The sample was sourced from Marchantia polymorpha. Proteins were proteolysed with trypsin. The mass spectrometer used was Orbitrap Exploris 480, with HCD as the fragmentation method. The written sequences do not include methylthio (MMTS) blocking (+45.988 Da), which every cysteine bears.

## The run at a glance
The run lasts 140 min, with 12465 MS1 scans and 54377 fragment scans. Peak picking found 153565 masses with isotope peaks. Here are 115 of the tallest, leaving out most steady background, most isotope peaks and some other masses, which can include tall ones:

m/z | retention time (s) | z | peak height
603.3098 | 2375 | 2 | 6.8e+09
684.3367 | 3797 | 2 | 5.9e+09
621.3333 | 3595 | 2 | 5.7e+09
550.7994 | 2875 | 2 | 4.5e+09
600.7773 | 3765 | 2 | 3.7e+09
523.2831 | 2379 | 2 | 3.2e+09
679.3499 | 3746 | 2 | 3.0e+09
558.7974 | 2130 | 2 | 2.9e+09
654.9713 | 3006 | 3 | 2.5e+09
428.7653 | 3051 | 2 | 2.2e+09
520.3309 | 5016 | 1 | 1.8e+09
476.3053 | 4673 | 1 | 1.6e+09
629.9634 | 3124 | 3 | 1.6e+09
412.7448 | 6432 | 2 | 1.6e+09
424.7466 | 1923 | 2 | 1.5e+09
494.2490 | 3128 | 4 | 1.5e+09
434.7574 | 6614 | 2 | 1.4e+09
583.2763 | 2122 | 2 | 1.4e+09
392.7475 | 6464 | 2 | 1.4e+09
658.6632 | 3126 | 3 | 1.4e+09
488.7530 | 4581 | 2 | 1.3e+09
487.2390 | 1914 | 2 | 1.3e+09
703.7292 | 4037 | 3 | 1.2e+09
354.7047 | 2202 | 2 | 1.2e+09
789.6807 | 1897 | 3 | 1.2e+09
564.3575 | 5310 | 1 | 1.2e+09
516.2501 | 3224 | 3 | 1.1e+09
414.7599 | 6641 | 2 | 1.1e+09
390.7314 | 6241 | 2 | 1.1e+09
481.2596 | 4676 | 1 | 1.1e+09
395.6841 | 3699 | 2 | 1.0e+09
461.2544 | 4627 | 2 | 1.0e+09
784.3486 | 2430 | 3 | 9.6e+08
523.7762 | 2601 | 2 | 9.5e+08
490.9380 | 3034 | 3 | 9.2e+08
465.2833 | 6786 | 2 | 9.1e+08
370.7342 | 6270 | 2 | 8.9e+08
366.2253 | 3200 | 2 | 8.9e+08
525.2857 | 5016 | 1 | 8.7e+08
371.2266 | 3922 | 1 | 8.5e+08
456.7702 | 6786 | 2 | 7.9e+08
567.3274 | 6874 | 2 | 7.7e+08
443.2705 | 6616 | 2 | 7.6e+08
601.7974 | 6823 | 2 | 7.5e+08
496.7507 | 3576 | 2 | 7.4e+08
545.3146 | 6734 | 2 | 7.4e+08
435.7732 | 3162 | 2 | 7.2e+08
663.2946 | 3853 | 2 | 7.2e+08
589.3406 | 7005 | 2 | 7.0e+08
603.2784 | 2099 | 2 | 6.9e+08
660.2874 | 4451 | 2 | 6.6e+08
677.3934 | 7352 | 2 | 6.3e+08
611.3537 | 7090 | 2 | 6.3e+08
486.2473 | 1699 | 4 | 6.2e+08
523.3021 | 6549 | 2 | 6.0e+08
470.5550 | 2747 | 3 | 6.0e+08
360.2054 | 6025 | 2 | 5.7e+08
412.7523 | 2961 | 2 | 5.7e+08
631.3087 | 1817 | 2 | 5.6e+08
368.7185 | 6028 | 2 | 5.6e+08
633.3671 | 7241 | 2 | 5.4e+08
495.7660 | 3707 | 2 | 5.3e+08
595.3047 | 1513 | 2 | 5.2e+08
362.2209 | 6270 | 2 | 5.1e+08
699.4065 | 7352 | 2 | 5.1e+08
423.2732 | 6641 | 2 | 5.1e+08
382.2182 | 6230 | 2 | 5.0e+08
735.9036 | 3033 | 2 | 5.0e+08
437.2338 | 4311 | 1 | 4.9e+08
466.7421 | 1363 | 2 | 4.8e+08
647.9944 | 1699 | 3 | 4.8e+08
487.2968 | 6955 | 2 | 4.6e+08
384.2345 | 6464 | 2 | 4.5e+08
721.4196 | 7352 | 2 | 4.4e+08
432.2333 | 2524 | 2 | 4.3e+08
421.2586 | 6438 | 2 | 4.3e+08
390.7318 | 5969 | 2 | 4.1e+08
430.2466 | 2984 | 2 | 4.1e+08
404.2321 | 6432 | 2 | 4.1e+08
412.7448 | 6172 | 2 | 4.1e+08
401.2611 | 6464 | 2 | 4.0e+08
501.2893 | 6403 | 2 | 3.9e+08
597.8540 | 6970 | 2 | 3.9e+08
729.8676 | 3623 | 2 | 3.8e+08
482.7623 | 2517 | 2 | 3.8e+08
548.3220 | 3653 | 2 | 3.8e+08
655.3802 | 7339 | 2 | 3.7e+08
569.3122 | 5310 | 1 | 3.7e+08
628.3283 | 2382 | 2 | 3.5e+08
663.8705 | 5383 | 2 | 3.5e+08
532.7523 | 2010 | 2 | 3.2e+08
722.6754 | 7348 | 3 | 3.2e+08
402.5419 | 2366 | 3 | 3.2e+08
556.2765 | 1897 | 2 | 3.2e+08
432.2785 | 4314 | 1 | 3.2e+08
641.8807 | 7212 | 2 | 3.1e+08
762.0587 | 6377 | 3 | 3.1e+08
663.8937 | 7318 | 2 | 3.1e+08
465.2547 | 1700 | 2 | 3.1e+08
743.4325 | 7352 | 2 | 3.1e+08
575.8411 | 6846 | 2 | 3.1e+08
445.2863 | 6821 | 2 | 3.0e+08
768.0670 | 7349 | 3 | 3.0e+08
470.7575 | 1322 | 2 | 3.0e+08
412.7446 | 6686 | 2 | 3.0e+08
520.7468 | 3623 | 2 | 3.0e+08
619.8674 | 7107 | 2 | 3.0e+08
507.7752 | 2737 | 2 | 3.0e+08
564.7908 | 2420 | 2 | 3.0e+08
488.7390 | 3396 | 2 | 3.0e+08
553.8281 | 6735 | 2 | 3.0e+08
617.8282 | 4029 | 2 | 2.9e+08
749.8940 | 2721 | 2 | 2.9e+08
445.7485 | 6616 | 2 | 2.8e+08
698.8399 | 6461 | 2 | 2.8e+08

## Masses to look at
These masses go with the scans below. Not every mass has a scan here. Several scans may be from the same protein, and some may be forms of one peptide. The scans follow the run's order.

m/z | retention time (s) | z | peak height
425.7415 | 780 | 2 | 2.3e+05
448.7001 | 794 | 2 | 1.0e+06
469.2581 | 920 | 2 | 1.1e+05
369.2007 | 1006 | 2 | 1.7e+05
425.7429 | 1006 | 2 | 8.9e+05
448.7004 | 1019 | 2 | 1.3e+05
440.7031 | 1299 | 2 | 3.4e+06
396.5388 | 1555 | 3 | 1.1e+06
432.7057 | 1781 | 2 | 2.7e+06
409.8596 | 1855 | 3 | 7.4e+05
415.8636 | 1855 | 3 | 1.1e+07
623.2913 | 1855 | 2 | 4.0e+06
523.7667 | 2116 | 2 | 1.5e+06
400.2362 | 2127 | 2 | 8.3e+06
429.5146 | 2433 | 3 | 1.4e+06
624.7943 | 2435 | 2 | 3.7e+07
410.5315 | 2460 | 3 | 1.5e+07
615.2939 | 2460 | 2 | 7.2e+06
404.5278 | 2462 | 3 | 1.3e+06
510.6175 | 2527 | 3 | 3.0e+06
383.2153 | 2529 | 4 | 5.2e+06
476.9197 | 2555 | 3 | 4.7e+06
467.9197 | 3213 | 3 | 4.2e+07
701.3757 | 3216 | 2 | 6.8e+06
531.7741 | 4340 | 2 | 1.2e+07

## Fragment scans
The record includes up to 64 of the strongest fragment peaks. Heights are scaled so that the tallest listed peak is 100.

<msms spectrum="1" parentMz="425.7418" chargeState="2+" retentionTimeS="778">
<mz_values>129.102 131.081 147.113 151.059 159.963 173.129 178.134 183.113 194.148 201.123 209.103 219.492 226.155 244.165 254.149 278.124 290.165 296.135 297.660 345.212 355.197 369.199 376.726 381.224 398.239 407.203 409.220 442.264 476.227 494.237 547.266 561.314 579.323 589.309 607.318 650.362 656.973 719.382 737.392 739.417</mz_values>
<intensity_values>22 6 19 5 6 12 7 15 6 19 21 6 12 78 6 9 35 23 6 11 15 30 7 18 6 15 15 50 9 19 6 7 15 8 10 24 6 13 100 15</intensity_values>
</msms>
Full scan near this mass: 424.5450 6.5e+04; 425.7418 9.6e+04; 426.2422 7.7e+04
What each peak is: y(1) +K = 147.113; y(2) +P = 244.165; y(3) +T = 345.212; y(4) +P = 442.264; y(5) +H = 579.323; y(5)^2+ = 290.165; y(6) +A = 650.362; y(7) +S = 737.392; y(7)^2+ = 369.199; b(2) +IS = 201.123; b(4) +AH = 409.220; b(6) +PT = 607.318; y(1)-18 = 129.102; y(2)-18 = 226.155; y(5)-18 = 561.314; y(7)-18 = 719.382; b(2)-18 = 183.113; b(3)-18 = 254.149; b(6)-18 = 589.309; a(2) = 173.129; a(4) = 381.224; internal-AH = 209.103; internal-SAH-18 = 278.124; internal-SAH = 296.135; internal-AHPT = 407.203
Proposed peptides:
- ISAHPTPK (confident, 99%)

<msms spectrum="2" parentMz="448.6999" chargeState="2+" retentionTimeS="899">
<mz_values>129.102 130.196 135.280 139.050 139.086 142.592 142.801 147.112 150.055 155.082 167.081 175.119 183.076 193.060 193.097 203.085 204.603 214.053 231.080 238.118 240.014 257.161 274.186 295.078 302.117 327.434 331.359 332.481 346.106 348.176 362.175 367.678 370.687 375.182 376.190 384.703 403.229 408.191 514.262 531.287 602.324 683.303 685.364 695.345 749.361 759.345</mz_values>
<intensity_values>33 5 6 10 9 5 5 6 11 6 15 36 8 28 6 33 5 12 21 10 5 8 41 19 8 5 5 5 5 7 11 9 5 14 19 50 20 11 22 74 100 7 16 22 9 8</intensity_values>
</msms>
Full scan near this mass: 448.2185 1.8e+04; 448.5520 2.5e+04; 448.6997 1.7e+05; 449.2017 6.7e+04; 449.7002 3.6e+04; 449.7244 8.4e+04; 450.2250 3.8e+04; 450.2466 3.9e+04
What each peak is: y(1) +R = 175.119; y(2) +V = 274.186; y(3) +E = 403.229; y(4) +Q = 531.287; y(5) +A = 602.324; y(6) +M(+15.99) = 749.361; y(6)^2+ = 375.182; b(2) +M(+15.99)M(+15.99) = 295.078; y(2)-17 = 257.161; y(4)-17 = 514.262; y(6)-64 = 685.364; b(2)-64 = 231.080; b(3)-64 = 302.117
Proposed peptides:
- M(+15.99)M(+15.99)AQEVR (confident, 99%)

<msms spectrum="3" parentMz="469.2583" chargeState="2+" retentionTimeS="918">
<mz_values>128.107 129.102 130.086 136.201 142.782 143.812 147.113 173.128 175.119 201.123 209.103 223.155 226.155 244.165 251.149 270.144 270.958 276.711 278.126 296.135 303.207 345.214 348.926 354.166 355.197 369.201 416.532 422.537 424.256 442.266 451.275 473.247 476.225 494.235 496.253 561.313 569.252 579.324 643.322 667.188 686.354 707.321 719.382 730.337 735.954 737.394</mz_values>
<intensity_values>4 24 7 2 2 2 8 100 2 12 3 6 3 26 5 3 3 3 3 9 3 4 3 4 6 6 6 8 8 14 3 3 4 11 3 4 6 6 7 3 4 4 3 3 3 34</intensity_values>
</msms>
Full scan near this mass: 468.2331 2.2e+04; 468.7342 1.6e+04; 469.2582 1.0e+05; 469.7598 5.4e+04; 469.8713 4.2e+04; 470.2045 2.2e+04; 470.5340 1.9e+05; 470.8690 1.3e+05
Relative to scan 1, the neutral mass is about 87.03 Da heavier. The peaks in common include scan 1's y(1), y(2), y(3), y(4), y(5), y(7) and y(7)^2+. Moved by the same mass: scan 1's b(4) to 496.253 (b(5) here).
What each peak is: y(1) +K = 147.113; y(2) +P = 244.165; y(3) +T = 345.214; y(4) +P = 442.266; y(5) +H = 579.324; y(7) +SA = 737.394; y(7)^2+ = 369.201; b(2) +SI = 201.123; b(5) +SAH = 496.253; y(1)-18 = 129.102; y(1)-17 = 130.086; y(2)-18 = 226.155; y(4)-18 = 424.256; y(5)-18 = 561.313; y(7)-18 = 719.382; b(3)-18 = 270.144; a(2) = 173.128; internal-AH = 209.103; internal-SAH-18 = 278.126; internal-SAH = 296.135
Proposed peptides:
- SISAHPTPK (confident, 99%)

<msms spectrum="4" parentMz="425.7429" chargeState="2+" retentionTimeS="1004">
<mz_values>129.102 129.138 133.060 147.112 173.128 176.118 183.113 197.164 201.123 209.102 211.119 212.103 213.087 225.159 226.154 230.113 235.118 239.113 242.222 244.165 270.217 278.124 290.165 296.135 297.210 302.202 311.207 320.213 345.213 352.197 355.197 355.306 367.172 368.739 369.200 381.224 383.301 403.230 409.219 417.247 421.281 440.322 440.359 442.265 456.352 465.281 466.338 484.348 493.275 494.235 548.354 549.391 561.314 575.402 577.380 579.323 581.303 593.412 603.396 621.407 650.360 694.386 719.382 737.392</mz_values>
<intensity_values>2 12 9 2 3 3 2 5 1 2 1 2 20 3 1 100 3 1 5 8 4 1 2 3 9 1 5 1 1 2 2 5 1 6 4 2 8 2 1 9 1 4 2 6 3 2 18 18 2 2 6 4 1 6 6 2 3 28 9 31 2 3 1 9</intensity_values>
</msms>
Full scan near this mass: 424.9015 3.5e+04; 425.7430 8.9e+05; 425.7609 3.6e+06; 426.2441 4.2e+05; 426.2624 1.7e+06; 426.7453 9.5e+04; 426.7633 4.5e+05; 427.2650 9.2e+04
The same precursor as scan 1, but 4 min later. The peaks in common include scan 1's y(2), y(3), y(4), y(5), y(5)^2+, y(6), y(7) and y(7)^2+.
What each peak is: y(1) +K = 147.112; y(2) +P = 244.165; y(3) +T = 345.213; y(4) +P = 442.265; y(5) +H = 579.323; y(5)^2+ = 290.165; y(6) +A = 650.360; y(7) +S = 737.392; y(7)^2+ = 369.200; b(2) +IS = 201.123; b(4) +AH = 409.219; y(1)-18 = 129.102; y(2)-18 = 226.154; y(5)-18 = 561.314; y(7)-18 = 719.382; b(2)-18 = 183.113; a(2) = 173.128; a(4) = 381.224
Proposed peptides:
- ISAHPTPK (fairly confident, 90%)

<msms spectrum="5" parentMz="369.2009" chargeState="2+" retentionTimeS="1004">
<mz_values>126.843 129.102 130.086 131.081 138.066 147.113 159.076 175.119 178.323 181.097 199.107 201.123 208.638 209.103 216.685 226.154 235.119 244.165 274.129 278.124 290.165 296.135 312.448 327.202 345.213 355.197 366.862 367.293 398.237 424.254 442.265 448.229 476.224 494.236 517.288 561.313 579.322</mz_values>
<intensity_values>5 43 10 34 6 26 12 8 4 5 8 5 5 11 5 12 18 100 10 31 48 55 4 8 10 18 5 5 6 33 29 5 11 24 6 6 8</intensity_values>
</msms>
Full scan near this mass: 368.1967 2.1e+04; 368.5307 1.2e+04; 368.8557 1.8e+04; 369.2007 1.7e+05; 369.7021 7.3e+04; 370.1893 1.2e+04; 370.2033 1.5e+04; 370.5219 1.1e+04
Relative to scan 1, this peptide measures about 113.08 Da lighter. Recurring here: that scan's y(1), y(2), y(3), y(4), y(5) and y(5)^2+. Shifted by that mass: that scan's b(4) to 296.135 (b(3) here), b(6) to 494.236 (b(5) here).
What each peak is: y(1) +K = 147.113; y(2) +P = 244.165; y(3) +T = 345.213; y(4) +P = 442.265; y(5) +H = 579.322; y(5)^2+ = 290.165; b(2) +SA = 159.076; b(3) +H = 296.135; b(5) +PT = 494.236; y(1)-18 = 129.102; y(1)-17 = 130.086; y(2)-18 = 226.154; y(3)-18 = 327.202; y(4)-18 = 424.254; y(5)-18 = 561.313; b(3)-18 = 278.124; b(5)-18 = 476.224; a(2) = 131.081; internal-PT-18 = 181.097; internal-PT = 199.107; internal-AH = 209.103; internal-HP = 235.119
Proposed peptides:
- SAHPTPK (confident, 99%)

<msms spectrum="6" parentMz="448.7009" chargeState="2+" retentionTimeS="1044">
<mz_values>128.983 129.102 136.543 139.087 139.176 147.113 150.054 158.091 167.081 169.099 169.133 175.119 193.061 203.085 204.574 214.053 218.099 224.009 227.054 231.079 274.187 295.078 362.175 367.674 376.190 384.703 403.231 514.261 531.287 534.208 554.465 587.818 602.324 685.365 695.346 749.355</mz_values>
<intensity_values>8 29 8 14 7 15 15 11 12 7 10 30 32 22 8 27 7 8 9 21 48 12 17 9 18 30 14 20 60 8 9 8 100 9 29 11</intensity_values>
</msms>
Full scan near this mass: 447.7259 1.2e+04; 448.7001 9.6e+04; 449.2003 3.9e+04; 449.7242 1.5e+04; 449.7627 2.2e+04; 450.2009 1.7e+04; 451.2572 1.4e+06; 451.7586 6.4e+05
The same precursor as scan 2, but 2 min later. Recurring here: that scan's b(2), y(1), y(2), y(3), y(4), y(5) and y(6).
What each peak is: y(1) +R = 175.119; y(2) +V = 274.187; y(3) +E = 403.231; y(4) +Q = 531.287; y(5) +A = 602.324; y(6) +M(+15.99) = 749.355; b(2) +M(+15.99)M(+15.99) = 295.078; y(1)-17 = 158.091; y(4)-17 = 514.261; y(6)-64 = 685.365; b(2)-64 = 231.079
Proposed peptides:
- M(+15.99)M(+15.99)AQEVR (confident, 99%)

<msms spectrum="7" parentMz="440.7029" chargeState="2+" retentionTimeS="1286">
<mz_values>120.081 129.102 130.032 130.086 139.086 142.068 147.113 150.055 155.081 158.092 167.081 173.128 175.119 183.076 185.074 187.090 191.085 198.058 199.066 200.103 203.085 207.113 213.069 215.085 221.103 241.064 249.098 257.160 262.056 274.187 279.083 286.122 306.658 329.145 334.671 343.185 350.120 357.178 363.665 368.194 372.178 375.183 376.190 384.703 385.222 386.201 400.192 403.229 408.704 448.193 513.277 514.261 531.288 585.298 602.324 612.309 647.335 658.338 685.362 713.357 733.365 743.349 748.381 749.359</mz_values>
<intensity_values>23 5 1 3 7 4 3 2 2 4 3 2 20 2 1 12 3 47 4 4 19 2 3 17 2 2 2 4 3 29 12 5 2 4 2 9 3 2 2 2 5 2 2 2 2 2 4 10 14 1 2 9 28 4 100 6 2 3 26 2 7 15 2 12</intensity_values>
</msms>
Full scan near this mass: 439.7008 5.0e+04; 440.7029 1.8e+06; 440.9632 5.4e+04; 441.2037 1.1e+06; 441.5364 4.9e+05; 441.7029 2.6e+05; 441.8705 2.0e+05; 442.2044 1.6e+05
Relative to scan 2, the neutral mass is about 15.99 Da lighter. Recurring here: scan 2's y(1), y(2), y(3), y(4), y(5), y(6) and y(6)^2+. Moved by the same mass: scan 2's b(2) to 279.083.
What each peak is: y(1) +R = 175.119; y(2) +V = 274.187; y(3) +E = 403.229; y(4) +Q = 531.288; y(5) +A = 602.324; y(6) +M(+15.99) = 749.359; y(6)^2+ = 375.183; b(2) +MM(+15.99) = 279.083; b(3) +A = 350.120; y(1)-17 = 158.092; y(2)-17 = 257.160; y(3)-18 = 385.222; y(3)-17 = 386.201; y(4)-18 = 513.277; y(4)-17 = 514.261; y(5)-17 = 585.298; y(6)-64 = 685.362; y(6)-64^2+ = 343.185; b(2)-64 = 215.085; b(3)-64 = 286.122; parent-64^2+ = 408.704; internal-AQ = 200.103; internal-AQE = 329.145; internal-QEV = 357.178
Proposed peptides:
- MM(+15.99)AQEVR (fairly confident, 90%)
- M(+15.99)MAQEVR (doubtful, 10%)
The site of the modification is ambiguous.

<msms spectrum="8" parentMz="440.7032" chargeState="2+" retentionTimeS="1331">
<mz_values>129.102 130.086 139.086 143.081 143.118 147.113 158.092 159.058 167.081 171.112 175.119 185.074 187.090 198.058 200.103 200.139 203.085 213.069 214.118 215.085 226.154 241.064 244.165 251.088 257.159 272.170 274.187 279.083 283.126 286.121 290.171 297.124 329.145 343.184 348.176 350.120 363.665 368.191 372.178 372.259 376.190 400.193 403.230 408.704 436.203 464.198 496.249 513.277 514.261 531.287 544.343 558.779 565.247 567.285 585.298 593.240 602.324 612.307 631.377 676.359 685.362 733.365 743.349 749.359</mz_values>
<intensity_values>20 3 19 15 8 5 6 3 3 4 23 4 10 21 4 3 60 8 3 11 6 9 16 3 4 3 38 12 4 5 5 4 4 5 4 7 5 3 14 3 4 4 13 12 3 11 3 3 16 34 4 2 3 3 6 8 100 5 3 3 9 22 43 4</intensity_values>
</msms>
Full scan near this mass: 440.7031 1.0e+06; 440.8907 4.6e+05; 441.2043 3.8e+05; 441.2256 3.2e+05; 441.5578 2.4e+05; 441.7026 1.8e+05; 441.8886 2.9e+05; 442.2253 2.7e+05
The same precursor as scan 7. A modification may sit on another residue here, which would move the fragments between the two sites. Shared peaks include scan 7's b(2), b(3), y(1), y(2), y(3), y(4) and y(5).
What each peak is: y(1) +R = 175.119; y(2) +V = 274.187; y(3) +E = 403.230; y(4) +Q = 531.287; y(5) +A = 602.324; y(6) +M = 733.365; b(2) +M(+15.99)M = 279.083; b(3) +A = 350.120; y(1)-17 = 158.092; y(2)-17 = 257.159; y(4)-18 = 513.277; y(4)-17 = 514.261; y(5)-17 = 585.298; b(2)-64 = 215.085; b(3)-64 = 286.121; a(2) = 251.088; parent-64^2+ = 408.704; internal-AQ = 200.103; internal-MA = 203.085; internal-AQE = 329.145
Proposed peptides:
- M(+15.99)MAQEVR (leaning, 75%)
- MM(+15.99)AQEVR (doubtful, 20%)
The site of the modification is ambiguous.

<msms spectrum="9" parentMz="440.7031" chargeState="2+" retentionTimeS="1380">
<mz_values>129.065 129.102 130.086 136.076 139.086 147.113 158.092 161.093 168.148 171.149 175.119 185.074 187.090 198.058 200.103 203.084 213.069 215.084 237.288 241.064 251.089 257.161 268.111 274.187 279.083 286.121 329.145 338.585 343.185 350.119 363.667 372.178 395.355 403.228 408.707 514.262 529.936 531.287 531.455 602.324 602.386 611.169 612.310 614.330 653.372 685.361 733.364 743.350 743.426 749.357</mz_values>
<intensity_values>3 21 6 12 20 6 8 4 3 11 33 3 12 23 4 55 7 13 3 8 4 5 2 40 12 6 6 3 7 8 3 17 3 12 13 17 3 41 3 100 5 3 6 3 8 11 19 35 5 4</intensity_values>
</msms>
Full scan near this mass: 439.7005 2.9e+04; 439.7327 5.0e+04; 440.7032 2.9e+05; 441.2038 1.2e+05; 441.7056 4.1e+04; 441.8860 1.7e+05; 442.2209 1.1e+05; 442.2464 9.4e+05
The same precursor as scan 7, but 2 min later. A modification may sit on another residue here, which would move the fragments between the two sites. Shared peaks include scan 7's b(2), b(3), y(1), y(2), y(3), y(4) and y(5).
What each peak is: y(1) +R = 175.119; y(2) +V = 274.187; y(3) +E = 403.228; y(4) +Q = 531.287; y(5) +A = 602.324; y(6) +M = 733.364; b(2) +M(+15.99)M = 279.083; b(3) +A = 350.119; y(1)-17 = 158.092; y(2)-17 = 257.161; y(4)-17 = 514.262; b(2)-64 = 215.084; b(3)-64 = 286.121; a(2) = 251.089; parent-64^2+ = 408.707; internal-AQ = 200.103; internal-MA = 203.084; internal-AQE = 329.145
Proposed peptides:
- M(+15.99)MAQEVR (fairly confident, 85%)
- MM(+15.99)AQEVR (doubtful, 15%)
The site of the modification is ambiguous.

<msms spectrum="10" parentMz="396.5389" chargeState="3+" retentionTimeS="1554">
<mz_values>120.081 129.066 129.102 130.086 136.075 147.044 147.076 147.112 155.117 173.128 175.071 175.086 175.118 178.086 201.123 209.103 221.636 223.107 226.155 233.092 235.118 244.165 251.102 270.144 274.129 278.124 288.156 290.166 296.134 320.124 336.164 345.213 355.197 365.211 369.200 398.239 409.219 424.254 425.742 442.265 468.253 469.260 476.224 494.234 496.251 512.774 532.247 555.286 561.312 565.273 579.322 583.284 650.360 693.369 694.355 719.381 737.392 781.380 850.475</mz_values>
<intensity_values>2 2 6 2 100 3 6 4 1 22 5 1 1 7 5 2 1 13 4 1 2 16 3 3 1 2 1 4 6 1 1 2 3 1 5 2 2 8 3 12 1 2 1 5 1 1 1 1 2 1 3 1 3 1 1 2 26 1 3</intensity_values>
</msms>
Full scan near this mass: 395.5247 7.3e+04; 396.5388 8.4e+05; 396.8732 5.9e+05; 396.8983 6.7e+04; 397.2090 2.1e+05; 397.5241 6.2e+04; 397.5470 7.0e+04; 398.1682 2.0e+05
Relative to scan 3, this peptide measures about 250.09 Da heavier. Shared peaks include that scan's y(1), y(2), y(3), y(4), y(5), y(7) and y(7)^2+.
What each peak is: y(1) +K = 147.112; y(2) +P = 244.165; y(3) +T = 345.213; y(4) +P = 442.265; y(4)^2+ = 221.636; y(5) +H = 579.322; y(5)^2+ = 290.166; y(6) +A = 650.360; y(7) +S = 737.392; y(7)^2+ = 369.200; y(8) +I = 850.475; y(8)^2+ = 425.742; y(9)^2+ +S = 469.260; y(10)^2+ +S = 512.774; b(2) +YS = 251.102; y(1)-18 = 129.102; y(1)-17 = 130.086; y(2)-18 = 226.155; y(4)-18 = 424.254; y(5)-18 = 561.312; y(7)-18 = 719.381; b(2)-18 = 233.092; b(3)-18 = 320.124; a(2) = 223.107; internal-SS-28 = 147.076; internal-SI-28 = 173.128; internal-SS = 175.071; internal-SI = 201.123; internal-AH = 209.103; internal-HP = 235.118; internal-SSI-18 = 270.144; internal-SAH-18 = 278.124; internal-SSI = 288.156; internal-SAH = 296.134; internal-HPT = 336.164; internal-ISAH = 409.219; Imm-Y = 136.075
Proposed peptides:
- YSSISAHPTPK (confident, 99%)

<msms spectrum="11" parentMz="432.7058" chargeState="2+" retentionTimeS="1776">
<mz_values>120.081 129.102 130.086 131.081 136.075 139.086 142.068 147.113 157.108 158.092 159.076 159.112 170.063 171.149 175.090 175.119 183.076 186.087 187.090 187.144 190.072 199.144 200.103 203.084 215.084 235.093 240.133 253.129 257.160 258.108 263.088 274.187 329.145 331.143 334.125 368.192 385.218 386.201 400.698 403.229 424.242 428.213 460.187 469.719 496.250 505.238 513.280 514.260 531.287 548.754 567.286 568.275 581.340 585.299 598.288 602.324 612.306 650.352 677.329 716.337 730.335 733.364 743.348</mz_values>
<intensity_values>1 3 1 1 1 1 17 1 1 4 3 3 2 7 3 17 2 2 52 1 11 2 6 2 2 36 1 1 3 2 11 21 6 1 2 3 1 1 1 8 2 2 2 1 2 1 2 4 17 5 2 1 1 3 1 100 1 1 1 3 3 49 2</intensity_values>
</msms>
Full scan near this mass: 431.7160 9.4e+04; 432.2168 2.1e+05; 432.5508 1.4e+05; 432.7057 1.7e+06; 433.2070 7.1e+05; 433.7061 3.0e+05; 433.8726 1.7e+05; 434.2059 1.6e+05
Compared with scan 7, the neutral mass is about 15.99 Da lighter. The peaks in common include scan 7's y(1), y(2), y(3), y(4) and y(5). Moved by the same mass: that scan's b(2) to 263.088, b(3) to 334.125, y(6) to 733.364.
What each peak is: y(1) +R = 175.119; y(2) +V = 274.187; y(3) +E = 403.229; y(4) +Q = 531.287; y(5) +A = 602.324; y(6) +M = 733.364; b(2) +MM = 263.088; b(3) +A = 334.125; y(1)-18 = 157.108; y(1)-17 = 158.092; y(2)-17 = 257.160; y(3)-18 = 385.218; y(3)-17 = 386.201; y(4)-18 = 513.280; y(4)-17 = 514.260; y(5)-17 = 585.299; y(6)-17 = 716.337; a(2) = 235.093; internal-MA-28 = 175.090; internal-AQ = 200.103; internal-MA = 203.084; internal-QE = 258.108; internal-AQE = 329.145; internal-MAQ = 331.143; internal-AQEV = 428.213; internal-MAQE = 460.187
Proposed peptides:
- MMAQEVR (confident, 99%)

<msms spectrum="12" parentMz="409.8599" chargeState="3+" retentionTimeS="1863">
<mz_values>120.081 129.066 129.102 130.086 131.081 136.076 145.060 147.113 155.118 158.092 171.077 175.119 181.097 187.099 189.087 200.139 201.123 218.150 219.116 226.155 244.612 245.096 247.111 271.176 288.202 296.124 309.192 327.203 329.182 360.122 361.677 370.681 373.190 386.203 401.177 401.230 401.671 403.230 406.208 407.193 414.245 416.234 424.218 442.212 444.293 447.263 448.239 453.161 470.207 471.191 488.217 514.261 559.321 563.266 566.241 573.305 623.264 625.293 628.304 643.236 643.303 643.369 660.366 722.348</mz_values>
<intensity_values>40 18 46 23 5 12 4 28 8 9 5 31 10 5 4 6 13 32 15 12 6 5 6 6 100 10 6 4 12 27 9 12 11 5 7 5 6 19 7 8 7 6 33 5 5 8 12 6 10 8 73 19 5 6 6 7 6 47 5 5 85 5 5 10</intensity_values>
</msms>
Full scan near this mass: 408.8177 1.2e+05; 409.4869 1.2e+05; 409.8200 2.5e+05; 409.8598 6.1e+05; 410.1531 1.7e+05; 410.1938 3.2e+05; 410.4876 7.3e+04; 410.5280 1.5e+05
What each peak is: y(1) +R = 175.119; y(2) +L = 288.202; y(3) +D = 403.230; y(4) +E(-18.01) = 514.261; y(5) +E = 643.303; y(6)^2+ +P = 370.681; b(2) +KP = 226.155; b(3) +M(+15.99) = 373.190; b(3)^2+ = 187.099; b(4) +D = 488.217; b(4)^2+ = 244.612; y(1)-17 = 158.092; y(2)-17 = 271.176; y(3)-17 = 386.203; y(5)-18 = 625.293; y(6)-18 = 722.348; y(6)-18^2+ = 361.677; b(3)-64 = 309.192; b(4)-64 = 424.218; b(4)-18 = 470.207; b(4)-17 = 471.191; internal-PM(+15.99) = 245.096; internal-PM(+15.99)D = 360.122; internal-DPEE(-18.01) = 453.161; internal-PEE(-18.01)DL = 566.241
Proposed peptides:
- KPM(+15.99)DPEE(-18.01)DLR (leaning, 70%)
- KPM(+15.99)DPE(-18.01)EDLR (doubtful, 15%)
The site of the modification is ambiguous.

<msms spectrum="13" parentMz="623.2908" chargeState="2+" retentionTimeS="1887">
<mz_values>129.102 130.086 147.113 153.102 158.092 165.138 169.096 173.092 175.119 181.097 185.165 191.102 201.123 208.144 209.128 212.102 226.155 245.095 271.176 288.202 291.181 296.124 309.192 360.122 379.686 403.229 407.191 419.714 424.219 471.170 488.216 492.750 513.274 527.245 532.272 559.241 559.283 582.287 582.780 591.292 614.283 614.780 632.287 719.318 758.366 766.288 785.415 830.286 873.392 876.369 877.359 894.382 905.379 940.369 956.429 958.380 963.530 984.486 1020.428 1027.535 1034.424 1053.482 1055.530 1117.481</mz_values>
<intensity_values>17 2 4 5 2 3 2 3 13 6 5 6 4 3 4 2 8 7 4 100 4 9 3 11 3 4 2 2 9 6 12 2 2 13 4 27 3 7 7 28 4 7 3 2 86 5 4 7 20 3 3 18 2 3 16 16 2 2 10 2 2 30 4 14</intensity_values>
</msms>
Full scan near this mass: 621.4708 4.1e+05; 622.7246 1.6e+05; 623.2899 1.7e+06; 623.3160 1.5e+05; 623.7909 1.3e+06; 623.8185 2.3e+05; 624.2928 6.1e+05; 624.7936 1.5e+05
What each peak is: y(1) +R = 175.119; y(2) +L = 288.202; y(3) +D = 403.229; y(4) +E = 532.272; y(6) +PE = 758.366; y(6)^2+ = 379.686; y(7) +D = 873.392; y(8) +M(+15.99) = 1020.428; y(9) +P = 1117.481; y(9)^2+ = 559.241; b(2) +KP = 226.155; b(4) +M(+15.99)D = 488.216; b(8) = 958.380; y(1)-17 = 158.092; y(2)-17 = 271.176; y(8)-64 = 956.429; y(9)-64 = 1053.482; y(9)-64^2+ = 527.245; b(2)-18 = 208.144; b(2)-17 = 209.128; b(3)-64 = 309.192; b(4)-64 = 424.219; b(8)-64 = 894.382; b(8)-18 = 940.369; parent-64^2+ = 591.292; parent-18^2+ = 614.283; parent-17^2+ = 614.780; internal-PM(+15.99) = 245.095; internal-PM(+15.99)D = 360.122; internal-DPEE = 471.170
Proposed peptides:
- KPM(+15.99)DPEEDLR (confident, 99%)

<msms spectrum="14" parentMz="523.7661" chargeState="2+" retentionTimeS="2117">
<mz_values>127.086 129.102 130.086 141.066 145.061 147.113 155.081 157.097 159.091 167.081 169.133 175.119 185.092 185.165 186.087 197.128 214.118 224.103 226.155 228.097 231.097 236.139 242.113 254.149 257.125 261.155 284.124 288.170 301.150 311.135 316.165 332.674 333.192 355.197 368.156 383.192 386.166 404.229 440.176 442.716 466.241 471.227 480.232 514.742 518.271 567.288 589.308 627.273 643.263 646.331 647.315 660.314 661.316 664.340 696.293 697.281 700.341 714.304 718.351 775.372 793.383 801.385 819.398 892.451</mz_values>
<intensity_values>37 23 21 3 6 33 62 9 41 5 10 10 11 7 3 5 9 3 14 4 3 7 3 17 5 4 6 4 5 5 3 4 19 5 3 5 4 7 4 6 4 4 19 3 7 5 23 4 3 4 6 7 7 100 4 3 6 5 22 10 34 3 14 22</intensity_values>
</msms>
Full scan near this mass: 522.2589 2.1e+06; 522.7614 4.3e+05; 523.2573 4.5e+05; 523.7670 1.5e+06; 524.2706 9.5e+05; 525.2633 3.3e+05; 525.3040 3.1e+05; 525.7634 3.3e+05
What each peak is: y(1) +R = 175.119; y(3) +YQ = 466.241; y(4) +T = 567.288; y(5) +P = 664.340; y(5)^2+ = 332.674; y(6) +E = 793.383; y(7) +V = 892.451; b(2) +GP = 155.081; b(3) +V = 254.149; b(4) +E = 383.192; y(5)-18 = 646.331; y(5)-17 = 647.315; y(6)-18 = 775.372; b(3)-18 = 236.139; a(2) = 127.086; a(3) = 226.155; a(4) = 355.197; internal-PV-28 = 169.133; internal-PV = 197.128
Proposed peptides:
- GPVEPTYQR (confident, 99%)

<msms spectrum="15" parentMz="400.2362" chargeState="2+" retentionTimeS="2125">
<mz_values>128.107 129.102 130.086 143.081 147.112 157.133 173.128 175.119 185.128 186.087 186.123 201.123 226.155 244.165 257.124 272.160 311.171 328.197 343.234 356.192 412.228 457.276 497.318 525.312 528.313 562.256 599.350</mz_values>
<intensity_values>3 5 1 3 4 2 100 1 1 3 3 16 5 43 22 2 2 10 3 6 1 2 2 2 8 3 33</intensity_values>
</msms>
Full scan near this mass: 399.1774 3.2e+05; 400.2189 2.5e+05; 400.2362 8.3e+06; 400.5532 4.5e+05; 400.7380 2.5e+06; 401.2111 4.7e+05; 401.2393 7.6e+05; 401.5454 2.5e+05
What each peak is: y(1) +K = 147.112; y(2) +P = 244.165; y(3) +V = 343.234; y(4) +N = 457.276; y(5) +A = 528.313; y(6) +A = 599.350; b(2) +SL = 201.123; b(3) +A = 272.160; y(1)-18 = 129.102; y(1)-17 = 130.086; y(2)-18 = 226.155; a(2) = 173.128; internal-AA = 143.081; internal-LA-28 = 157.133; internal-LA = 185.128; internal-AN = 186.087; internal-AAN = 257.124; internal-NVP = 311.171; internal-AANV = 356.192
Proposed peptides:
- SLAANVPK (confident, 99%)

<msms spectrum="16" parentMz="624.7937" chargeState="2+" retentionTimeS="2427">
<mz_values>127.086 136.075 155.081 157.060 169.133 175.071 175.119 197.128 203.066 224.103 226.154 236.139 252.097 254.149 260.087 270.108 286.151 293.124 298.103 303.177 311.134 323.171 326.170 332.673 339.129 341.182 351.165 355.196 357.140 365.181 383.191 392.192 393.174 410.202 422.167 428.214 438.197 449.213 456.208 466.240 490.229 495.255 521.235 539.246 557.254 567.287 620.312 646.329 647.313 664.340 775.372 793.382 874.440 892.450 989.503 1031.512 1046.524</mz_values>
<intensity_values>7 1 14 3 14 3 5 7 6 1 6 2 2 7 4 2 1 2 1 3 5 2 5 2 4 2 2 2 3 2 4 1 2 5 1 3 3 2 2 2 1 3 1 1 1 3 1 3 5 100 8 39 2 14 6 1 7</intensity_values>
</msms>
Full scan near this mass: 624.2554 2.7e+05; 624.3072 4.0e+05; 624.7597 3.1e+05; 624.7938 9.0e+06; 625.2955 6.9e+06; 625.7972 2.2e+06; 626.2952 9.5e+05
Against scan 14, this peptide measures about 202.06 Da heavier. Shared peaks include scan 14's y(1), y(3), y(4), y(5), y(5)^2+, y(6) and y(7). Moved by the same mass: scan 14's b(2) to 357.140 (b(4) here), b(3) to 456.208 (b(5) here).
What each peak is: y(1) +R = 175.119; y(2) +Q = 303.177; y(3) +Y = 466.240; y(4) +T = 567.287; y(5) +P = 664.340; y(5)^2+ = 332.673; y(6) +E = 793.382; y(7) +V = 892.450; y(8) +P = 989.503; y(8)^2+ = 495.255; y(9) +G = 1046.524; b(2) +SD = 203.066; b(3) +G = 260.087; b(4) +P = 357.140; b(5) +V = 456.208; y(2)-17 = 286.151; y(3)-17 = 449.213; y(5)-18 = 646.329; y(5)-17 = 647.313; y(6)-18 = 775.372; y(7)-18 = 874.440; b(4)-18 = 339.129; b(5)-18 = 438.197; a(2) = 175.071; a(5) = 428.214; internal-GP-28 = 127.086; internal-GP = 155.081; internal-PV-28 = 169.133; internal-PV = 197.128; internal-GPV = 254.149; internal-DGP = 270.108; internal-PVE = 326.170; internal-GPVE = 383.191; internal-TYQ = 393.174; internal-PTYQ = 490.229; Imm-Y = 136.075
Proposed peptides:
- SDGPVEPTYQR (confident, 99%)

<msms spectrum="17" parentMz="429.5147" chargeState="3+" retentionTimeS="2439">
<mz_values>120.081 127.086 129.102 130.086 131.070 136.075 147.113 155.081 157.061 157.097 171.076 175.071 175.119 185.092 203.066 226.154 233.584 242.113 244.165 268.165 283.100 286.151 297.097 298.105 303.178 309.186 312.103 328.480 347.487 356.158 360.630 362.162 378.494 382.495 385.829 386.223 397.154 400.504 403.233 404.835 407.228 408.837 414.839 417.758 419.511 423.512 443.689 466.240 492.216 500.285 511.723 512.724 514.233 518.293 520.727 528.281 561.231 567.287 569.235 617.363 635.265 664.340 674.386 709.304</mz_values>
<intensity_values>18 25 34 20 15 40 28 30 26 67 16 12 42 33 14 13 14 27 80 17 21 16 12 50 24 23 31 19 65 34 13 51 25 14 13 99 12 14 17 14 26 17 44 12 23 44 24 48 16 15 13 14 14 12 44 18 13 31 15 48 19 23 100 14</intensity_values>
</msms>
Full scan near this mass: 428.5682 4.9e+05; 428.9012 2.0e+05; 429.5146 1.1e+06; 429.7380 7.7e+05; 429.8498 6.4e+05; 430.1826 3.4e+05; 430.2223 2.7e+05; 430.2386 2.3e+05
Relative to scan 16, the neutral mass is about 37.95 Da heavier. The peaks in common include scan 16's b(2), y(1), y(2), y(3), y(4) and y(5). Moved by the same mass, divided by the ion's charge: scan 16's y(8)^2+ to 514.233.
What each peak is: y(1) +R = 175.119; y(2) +Q = 303.178; y(3) +Y = 466.240; y(4) +T = 567.287; y(5) +P = 664.340; y(8)^2+ +PVE(+37.95) = 514.233; y(9)^3+ +G = 362.162; y(10)^3+ +D = 400.504; b(2) +SD = 203.066; y(2)-17 = 286.151; a(2) = 175.071; parent-18^3+ = 423.512; Imm-Y = 136.075
Proposed peptides:
- SDGPVEPTYQR with a calcium ion in place of two protons (+37.947 Da); the site is not settled (leaning, 75%)
- other (doubtful, 25%)

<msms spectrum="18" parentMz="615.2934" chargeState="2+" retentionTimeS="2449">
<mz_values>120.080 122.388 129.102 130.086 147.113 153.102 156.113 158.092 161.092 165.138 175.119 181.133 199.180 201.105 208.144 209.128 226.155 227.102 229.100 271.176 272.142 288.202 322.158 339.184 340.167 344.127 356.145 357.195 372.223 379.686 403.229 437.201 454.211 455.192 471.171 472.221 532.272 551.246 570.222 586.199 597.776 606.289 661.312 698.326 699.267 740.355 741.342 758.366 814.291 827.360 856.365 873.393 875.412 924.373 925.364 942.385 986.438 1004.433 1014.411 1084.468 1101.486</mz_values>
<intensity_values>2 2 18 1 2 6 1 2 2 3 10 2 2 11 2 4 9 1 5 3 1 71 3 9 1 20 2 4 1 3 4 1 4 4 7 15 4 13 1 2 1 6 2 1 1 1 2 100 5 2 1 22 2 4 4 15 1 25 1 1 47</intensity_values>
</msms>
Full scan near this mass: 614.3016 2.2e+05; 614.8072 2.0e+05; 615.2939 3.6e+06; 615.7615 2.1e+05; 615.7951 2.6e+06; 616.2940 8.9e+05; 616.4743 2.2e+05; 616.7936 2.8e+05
Compared with scan 13, the neutral mass is about 15.99 Da lighter. Shared peaks include scan 13's b(2), y(1), y(2), y(3), y(4), y(6), y(6)^2+ and y(7). Moved by the same mass, divided by the ion's charge: scan 13's b(4) to 472.221, b(8) to 942.385, y(8) to 1004.433, y(9) to 1101.486, y(9)^2+ to 551.246.
What each peak is: y(1) +R = 175.119; y(2) +L = 288.202; y(3) +D = 403.229; y(4) +E = 532.272; y(5) +E = 661.312; y(6) +P = 758.366; y(6)^2+ = 379.686; y(7) +D = 873.393; y(7)^2+ = 437.201; y(8) +M = 1004.433; y(9) +P = 1101.486; y(9)^2+ = 551.246; b(2) +KP = 226.155; b(3) +M = 357.195; b(4) +D = 472.221; b(7) +PEE = 827.360; b(8) +D = 942.385; y(1)-17 = 158.092; y(2)-17 = 271.176; y(5)-18^2+ = 322.158; y(6)-18 = 740.355; y(6)-17 = 741.342; y(7)-17 = 856.365; y(9)-17 = 1084.468; b(2)-18 = 208.144; b(2)-17 = 209.128; b(3)-18 = 339.184; b(3)-17 = 340.167; b(4)-18 = 454.211; b(4)-17 = 455.192; b(8)-18 = 924.373; b(8)-17 = 925.364; parent-18^2+ = 606.289; internal-PM-28 = 201.105; internal-PE = 227.102; internal-PM = 229.100; internal-PMD = 344.127; internal-PEE = 356.145; internal-DPEE = 471.171; internal-PMDPE = 570.222; internal-PMDPEE = 699.267
Proposed peptides:
- KPMDPEEDLR (confident, 99%)

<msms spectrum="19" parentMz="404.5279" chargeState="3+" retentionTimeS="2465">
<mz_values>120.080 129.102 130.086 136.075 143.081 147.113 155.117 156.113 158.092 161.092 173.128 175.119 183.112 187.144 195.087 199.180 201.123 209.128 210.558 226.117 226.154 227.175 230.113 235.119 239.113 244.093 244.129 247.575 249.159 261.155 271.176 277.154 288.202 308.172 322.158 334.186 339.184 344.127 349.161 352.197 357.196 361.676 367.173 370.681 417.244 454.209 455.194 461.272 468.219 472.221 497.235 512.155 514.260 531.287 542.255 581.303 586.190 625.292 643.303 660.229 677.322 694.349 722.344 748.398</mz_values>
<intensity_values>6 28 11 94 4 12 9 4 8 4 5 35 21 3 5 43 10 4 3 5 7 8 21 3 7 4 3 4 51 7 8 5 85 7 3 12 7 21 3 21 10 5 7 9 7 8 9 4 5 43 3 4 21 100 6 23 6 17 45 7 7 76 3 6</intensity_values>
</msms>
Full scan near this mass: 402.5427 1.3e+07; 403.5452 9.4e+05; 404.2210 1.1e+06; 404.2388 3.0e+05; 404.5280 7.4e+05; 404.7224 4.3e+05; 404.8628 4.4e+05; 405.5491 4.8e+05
What each peak is: y(1) +R = 175.119; y(2) +L = 288.202; y(4) +E(-18.01)D = 514.260; y(5) +E = 643.303; y(5)^2+ = 322.158; y(6)^2+ +P = 370.681; b(2) +KP = 226.154; b(3) +M = 357.196; b(4) +D = 472.221; y(1)-17 = 158.092; y(2)-17 = 271.176; y(4)-17 = 497.235; y(5)-18 = 625.292; y(6)-18 = 722.344; y(6)-18^2+ = 361.676; b(2)-17 = 209.128; b(3)-18 = 339.184; b(4)-18 = 454.209; b(4)-17 = 455.194; internal-PMD = 344.127
Proposed peptides:
- KPMDPEE(-18.01)DLR (tentative, 45%)
- KPMDPEED(-18.01)LR (tentative, 45%)
- other (doubtful, 10%)
The site of the modification is ambiguous.

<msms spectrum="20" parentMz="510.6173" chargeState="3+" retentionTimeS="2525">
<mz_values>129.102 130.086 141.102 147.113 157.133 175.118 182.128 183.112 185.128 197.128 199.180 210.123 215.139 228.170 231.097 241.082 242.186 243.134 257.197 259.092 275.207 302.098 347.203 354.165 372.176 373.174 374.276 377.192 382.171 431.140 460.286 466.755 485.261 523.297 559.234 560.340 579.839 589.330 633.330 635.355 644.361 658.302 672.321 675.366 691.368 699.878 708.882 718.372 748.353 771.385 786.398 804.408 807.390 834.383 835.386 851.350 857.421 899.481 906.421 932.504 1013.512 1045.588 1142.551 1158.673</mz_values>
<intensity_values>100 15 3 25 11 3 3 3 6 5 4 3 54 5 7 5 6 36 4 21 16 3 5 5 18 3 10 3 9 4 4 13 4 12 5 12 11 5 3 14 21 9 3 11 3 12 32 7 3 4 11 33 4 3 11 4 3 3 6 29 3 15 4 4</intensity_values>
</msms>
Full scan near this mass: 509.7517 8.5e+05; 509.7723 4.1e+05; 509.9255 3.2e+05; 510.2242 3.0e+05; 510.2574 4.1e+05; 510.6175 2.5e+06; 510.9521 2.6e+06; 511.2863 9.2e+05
What each peak is: y(1) +K = 147.113; y(2) +K = 275.207; y(3) +V = 374.276; y(5) +GE = 560.340; y(6) +D = 675.366; y(7) +E = 804.408; y(8) +K = 932.504; y(8)^2+ = 466.755; y(9) +L = 1045.588; y(9)^2+ = 523.297; y(10) +L = 1158.673; y(10)^2+ = 579.839; y(11)^2+ +E = 644.361; y(12)^2+ +E = 708.882; b(2) +IE = 243.134; b(3) +E = 372.176; b(4) +L = 485.261; y(1)-18 = 129.102; y(1)-17 = 130.086; y(2)-18 = 257.197; y(7)-18 = 786.398; y(11)-18^2+ = 635.355; y(12)-18^2+ = 699.878; b(3)-18 = 354.165; a(2) = 215.139; internal-VK = 228.170; internal-EE-28 = 231.097; internal-EE-18 = 241.082; internal-LK = 242.186; internal-EE = 259.092; internal-EDG = 302.098; internal-KED = 373.174; internal-EDGE = 431.140
Proposed peptides:
- IEELLKEDGEVKK (confident, 99%)

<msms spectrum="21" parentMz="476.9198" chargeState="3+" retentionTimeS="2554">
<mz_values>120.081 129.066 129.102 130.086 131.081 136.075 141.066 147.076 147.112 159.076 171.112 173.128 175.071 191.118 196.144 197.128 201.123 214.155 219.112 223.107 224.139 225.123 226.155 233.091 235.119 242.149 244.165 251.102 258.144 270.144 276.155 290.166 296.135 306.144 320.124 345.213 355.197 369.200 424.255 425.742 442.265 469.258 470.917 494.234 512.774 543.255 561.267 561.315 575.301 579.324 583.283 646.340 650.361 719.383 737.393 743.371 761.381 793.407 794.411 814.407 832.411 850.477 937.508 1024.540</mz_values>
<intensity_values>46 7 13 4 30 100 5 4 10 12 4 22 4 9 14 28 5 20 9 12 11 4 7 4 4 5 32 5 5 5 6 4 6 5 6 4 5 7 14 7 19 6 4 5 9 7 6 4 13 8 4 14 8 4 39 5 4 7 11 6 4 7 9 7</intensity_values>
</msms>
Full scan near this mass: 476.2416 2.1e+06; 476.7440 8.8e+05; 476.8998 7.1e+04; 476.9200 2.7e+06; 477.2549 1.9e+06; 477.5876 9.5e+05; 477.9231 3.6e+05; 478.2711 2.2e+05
Relative to scan 10, the neutral mass is about 241.14 Da heavier. Shared peaks include scan 10's y(5)^2+, y(6), y(7), y(7)^2+, y(8), y(8)^2+, y(9)^2+ and y(10)^2+.
What each peak is: y(1) +K = 147.112; y(2) +P = 244.165; y(3) +T = 345.213; y(4) +P = 442.265; y(5) +H = 579.324; y(5)^2+ = 290.166; y(6) +A = 650.361; y(7) +S = 737.393; y(7)^2+ = 369.200; y(8) +I = 850.477; y(8)^2+ = 425.742; y(9) +S = 937.508; y(9)^2+ = 469.258; y(10) +S = 1024.540; y(10)^2+ = 512.774; b(2) +QL = 242.149; y(1)-18 = 129.102; y(1)-17 = 130.086; y(2)-18 = 226.155; y(4)-18 = 424.255; y(5)-18 = 561.315; y(7)-18 = 719.383; b(2)-18 = 224.139; b(2)-17 = 225.123; b(5)-18 = 561.267; b(7)-18 = 761.381; b(8)-18 = 832.411; a(2) = 214.155; parent-18^3+ = 470.917; internal-SA-28 = 131.081; internal-SA-18 = 141.066; internal-SS-28 = 147.076; internal-SA = 159.076; internal-SI-28 = 173.128; internal-SS = 175.071; internal-SI = 201.123; internal-YS-28 = 223.107; internal-YS-18 = 233.091; internal-HP = 235.119; internal-YS = 251.102; internal-SAH = 296.135; Imm-Y = 136.075
Proposed peptides:
- QLYSSISAHPTPK (confident, 99%)

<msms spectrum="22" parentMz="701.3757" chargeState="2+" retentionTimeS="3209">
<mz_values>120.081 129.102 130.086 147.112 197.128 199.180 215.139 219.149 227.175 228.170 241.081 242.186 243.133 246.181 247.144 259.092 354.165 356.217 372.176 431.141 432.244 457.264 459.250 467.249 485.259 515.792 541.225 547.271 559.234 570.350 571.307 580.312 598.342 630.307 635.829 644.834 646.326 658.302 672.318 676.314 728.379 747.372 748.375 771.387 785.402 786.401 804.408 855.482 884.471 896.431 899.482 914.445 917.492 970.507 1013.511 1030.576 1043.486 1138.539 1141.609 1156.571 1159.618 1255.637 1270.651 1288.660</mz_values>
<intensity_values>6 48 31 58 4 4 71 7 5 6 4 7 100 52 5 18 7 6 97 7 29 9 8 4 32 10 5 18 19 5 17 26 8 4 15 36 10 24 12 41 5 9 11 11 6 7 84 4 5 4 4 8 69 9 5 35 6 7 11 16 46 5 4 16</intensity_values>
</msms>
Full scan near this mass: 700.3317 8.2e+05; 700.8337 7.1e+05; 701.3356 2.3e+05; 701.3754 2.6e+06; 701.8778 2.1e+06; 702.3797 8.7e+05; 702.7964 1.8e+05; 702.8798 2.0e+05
Against scan 20, this peptide measures about 128.09 Da lighter. Recurring here: that scan's b(2), b(3), b(4) and y(1). Shifted by that mass: that scan's y(3) to 246.181 (y(2) here), y(5) to 432.244 (y(4) here), y(6) to 547.271 (y(5) here), y(7) to 676.314 (y(6) here), y(8) to 804.408 (y(7) here).
What each peak is: y(1) +K = 147.112; y(2) +V = 246.181; y(4) +GE = 432.244; y(5) +D = 547.271; y(6) +E = 676.314; y(7) +K = 804.408; y(8) +L = 917.492; y(8)^2+ = 459.250; y(9) +L = 1030.576; y(9)^2+ = 515.792; y(10) +E = 1159.618; y(10)^2+ = 580.312; y(11) +E = 1288.660; y(11)^2+ = 644.834; b(2) +IE = 243.133; b(3) +E = 372.176; b(4) +L = 485.259; b(5) +L = 598.342; b(7) +KE = 855.482; b(8) +D = 970.507; b(10) +GE = 1156.571; b(11) +V = 1255.637; y(1)-18 = 129.102; y(1)-17 = 130.086; y(2)-18 = 228.170; y(6)-18 = 658.302; y(7)-18 = 786.401; y(8)-18 = 899.482; y(10)-18 = 1141.609; y(10)-18^2+ = 571.307; y(11)-18 = 1270.651; y(11)-18^2+ = 635.829; b(3)-18 = 354.165; b(4)-18 = 467.249; a(2) = 215.139; a(4) = 457.264; a(5) = 570.350; internal-LL-28 = 199.180; internal-LL = 227.175; internal-EE-18 = 241.081; internal-LK = 242.186; internal-EE = 259.092; internal-ELL = 356.217; internal-EDGE = 431.141
Proposed peptides:
- IEELLKEDGEVK (confident, 99%)

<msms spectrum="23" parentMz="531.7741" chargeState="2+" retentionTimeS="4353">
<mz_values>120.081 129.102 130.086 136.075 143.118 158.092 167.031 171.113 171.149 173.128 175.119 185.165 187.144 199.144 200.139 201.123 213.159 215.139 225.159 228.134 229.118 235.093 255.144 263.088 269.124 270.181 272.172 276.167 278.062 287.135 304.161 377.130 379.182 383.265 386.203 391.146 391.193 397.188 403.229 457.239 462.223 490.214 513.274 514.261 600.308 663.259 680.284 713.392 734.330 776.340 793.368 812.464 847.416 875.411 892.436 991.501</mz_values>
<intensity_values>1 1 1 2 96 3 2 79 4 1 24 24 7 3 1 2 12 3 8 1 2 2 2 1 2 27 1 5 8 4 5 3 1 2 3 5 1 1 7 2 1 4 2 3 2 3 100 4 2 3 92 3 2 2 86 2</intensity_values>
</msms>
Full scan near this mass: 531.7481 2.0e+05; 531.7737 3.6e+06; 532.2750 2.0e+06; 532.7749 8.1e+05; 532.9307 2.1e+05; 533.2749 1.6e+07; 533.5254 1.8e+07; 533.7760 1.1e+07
What each peak is: y(1) +R = 175.119; y(2) +E = 304.161; y(3) +V = 403.229; y(5) +CQ = 680.284; y(6) +L = 793.368; y(6)^2+ = 397.188; y(7) +V = 892.436; y(8) +V = 991.501; b(2) +AV = 171.113; b(3) +V = 270.181; b(4) +L = 383.265; y(1)-17 = 158.092; y(2)-17 = 287.135; y(3)-17 = 386.203; y(4)-18 = 513.274; y(5)-17 = 663.259; y(6)-17 = 776.340; y(7)-17 = 875.411; a(2) = 143.118; internal-VV-28 = 171.149; internal-VL-28 = 185.165; internal-VV = 199.144; internal-QV-28 = 200.139; internal-VE-28 = 201.123; internal-VL = 213.159; internal-QV = 228.134; internal-VE = 229.118; internal-LC-28 = 235.093; internal-LC = 263.088; internal-CQ = 278.062; internal-CQV = 377.130; internal-LCQ = 391.146; internal-VLCQ = 490.214
Proposed peptides:
- AVVLCQVER (confident, 99%)

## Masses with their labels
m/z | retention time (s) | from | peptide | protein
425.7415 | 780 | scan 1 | ISAHPTPK | dynamin GTPase (A0A176WGT2)
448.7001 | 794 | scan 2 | M(+15.99)M(+15.99)AQEVR | dynamin GTPase (A0A176WGT2)
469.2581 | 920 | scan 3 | SISAHPTPK | dynamin GTPase (A0A176WGT2)
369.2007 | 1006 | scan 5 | SAHPTPK | dynamin GTPase (A0A176WGT2)
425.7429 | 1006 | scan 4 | ISAHPTPK | dynamin GTPase (A0A176WGT2)
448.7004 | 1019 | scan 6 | M(+15.99)M(+15.99)AQEVR | dynamin GTPase (A0A176WGT2)
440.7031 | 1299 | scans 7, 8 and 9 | MM(+15.99)AQEVR (site uncertain) | dynamin GTPase (A0A176WGT2)
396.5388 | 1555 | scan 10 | YSSISAHPTPK | dynamin GTPase (A0A176WGT2)
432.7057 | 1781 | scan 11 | MMAQEVR | dynamin GTPase (A0A176WGT2)
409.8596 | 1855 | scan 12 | KPM(+15.99)DPEE(-18.01)DLR (site uncertain) | dynamin GTPase (A0A176WGT2)
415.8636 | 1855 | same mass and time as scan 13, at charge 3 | KPM(+15.99)DPEEDLR | dynamin GTPase (A0A176WGT2)
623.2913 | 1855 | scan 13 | KPM(+15.99)DPEEDLR | dynamin GTPase (A0A176WGT2)
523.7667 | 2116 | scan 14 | GPVEPTYQR | dynamin GTPase (A0A176WGT2)
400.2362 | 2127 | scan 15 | SLAANVPK | dynamin GTPase (A0A176WGT2)
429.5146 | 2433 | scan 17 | SDGPVEPTYQR and a calcium ion in place of two protons (+37.947 Da), position not fixed by the fragments (uncertain) | dynamin GTPase (A0A176WGT2), if the peptide is right
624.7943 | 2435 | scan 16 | SDGPVEPTYQR | dynamin GTPase (A0A176WGT2)
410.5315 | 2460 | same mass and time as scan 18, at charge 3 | KPMDPEEDLR | dynamin GTPase (A0A176WGT2)
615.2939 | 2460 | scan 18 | KPMDPEEDLR | dynamin GTPase (A0A176WGT2)
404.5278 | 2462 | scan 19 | KPMDPEE(-18.01)DLR (site uncertain) | dynamin GTPase (A0A176WGT2)
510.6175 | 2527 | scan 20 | IEELLKEDGEVKK | dynamin GTPase (A0A176WGT2)
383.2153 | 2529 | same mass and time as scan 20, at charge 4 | IEELLKEDGEVKK | dynamin GTPase (A0A176WGT2)
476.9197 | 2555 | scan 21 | QLYSSISAHPTPK | dynamin GTPase (A0A176WGT2)
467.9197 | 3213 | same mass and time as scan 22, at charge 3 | IEELLKEDGEVK | dynamin GTPase (A0A176WGT2)
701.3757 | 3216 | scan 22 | IEELLKEDGEVK | dynamin GTPase (A0A176WGT2)
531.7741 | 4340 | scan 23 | AVVLCQVER | dynamin GTPase (A0A176WGT2)

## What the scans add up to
- Scans 1, 2, 3, 4, 5, 6, 7, 8, 9, 10, 11, 12, 13, 14, 15, 16, 18, 19, 20, 21, 22 and 23: 13 peptides of dynamin GTPase (AXG93_1838s1110, A0A176WGT2). These scans cover residues 747-774, 783-799 and 807-832 of its 955 residues. Scan 17 may belong here too.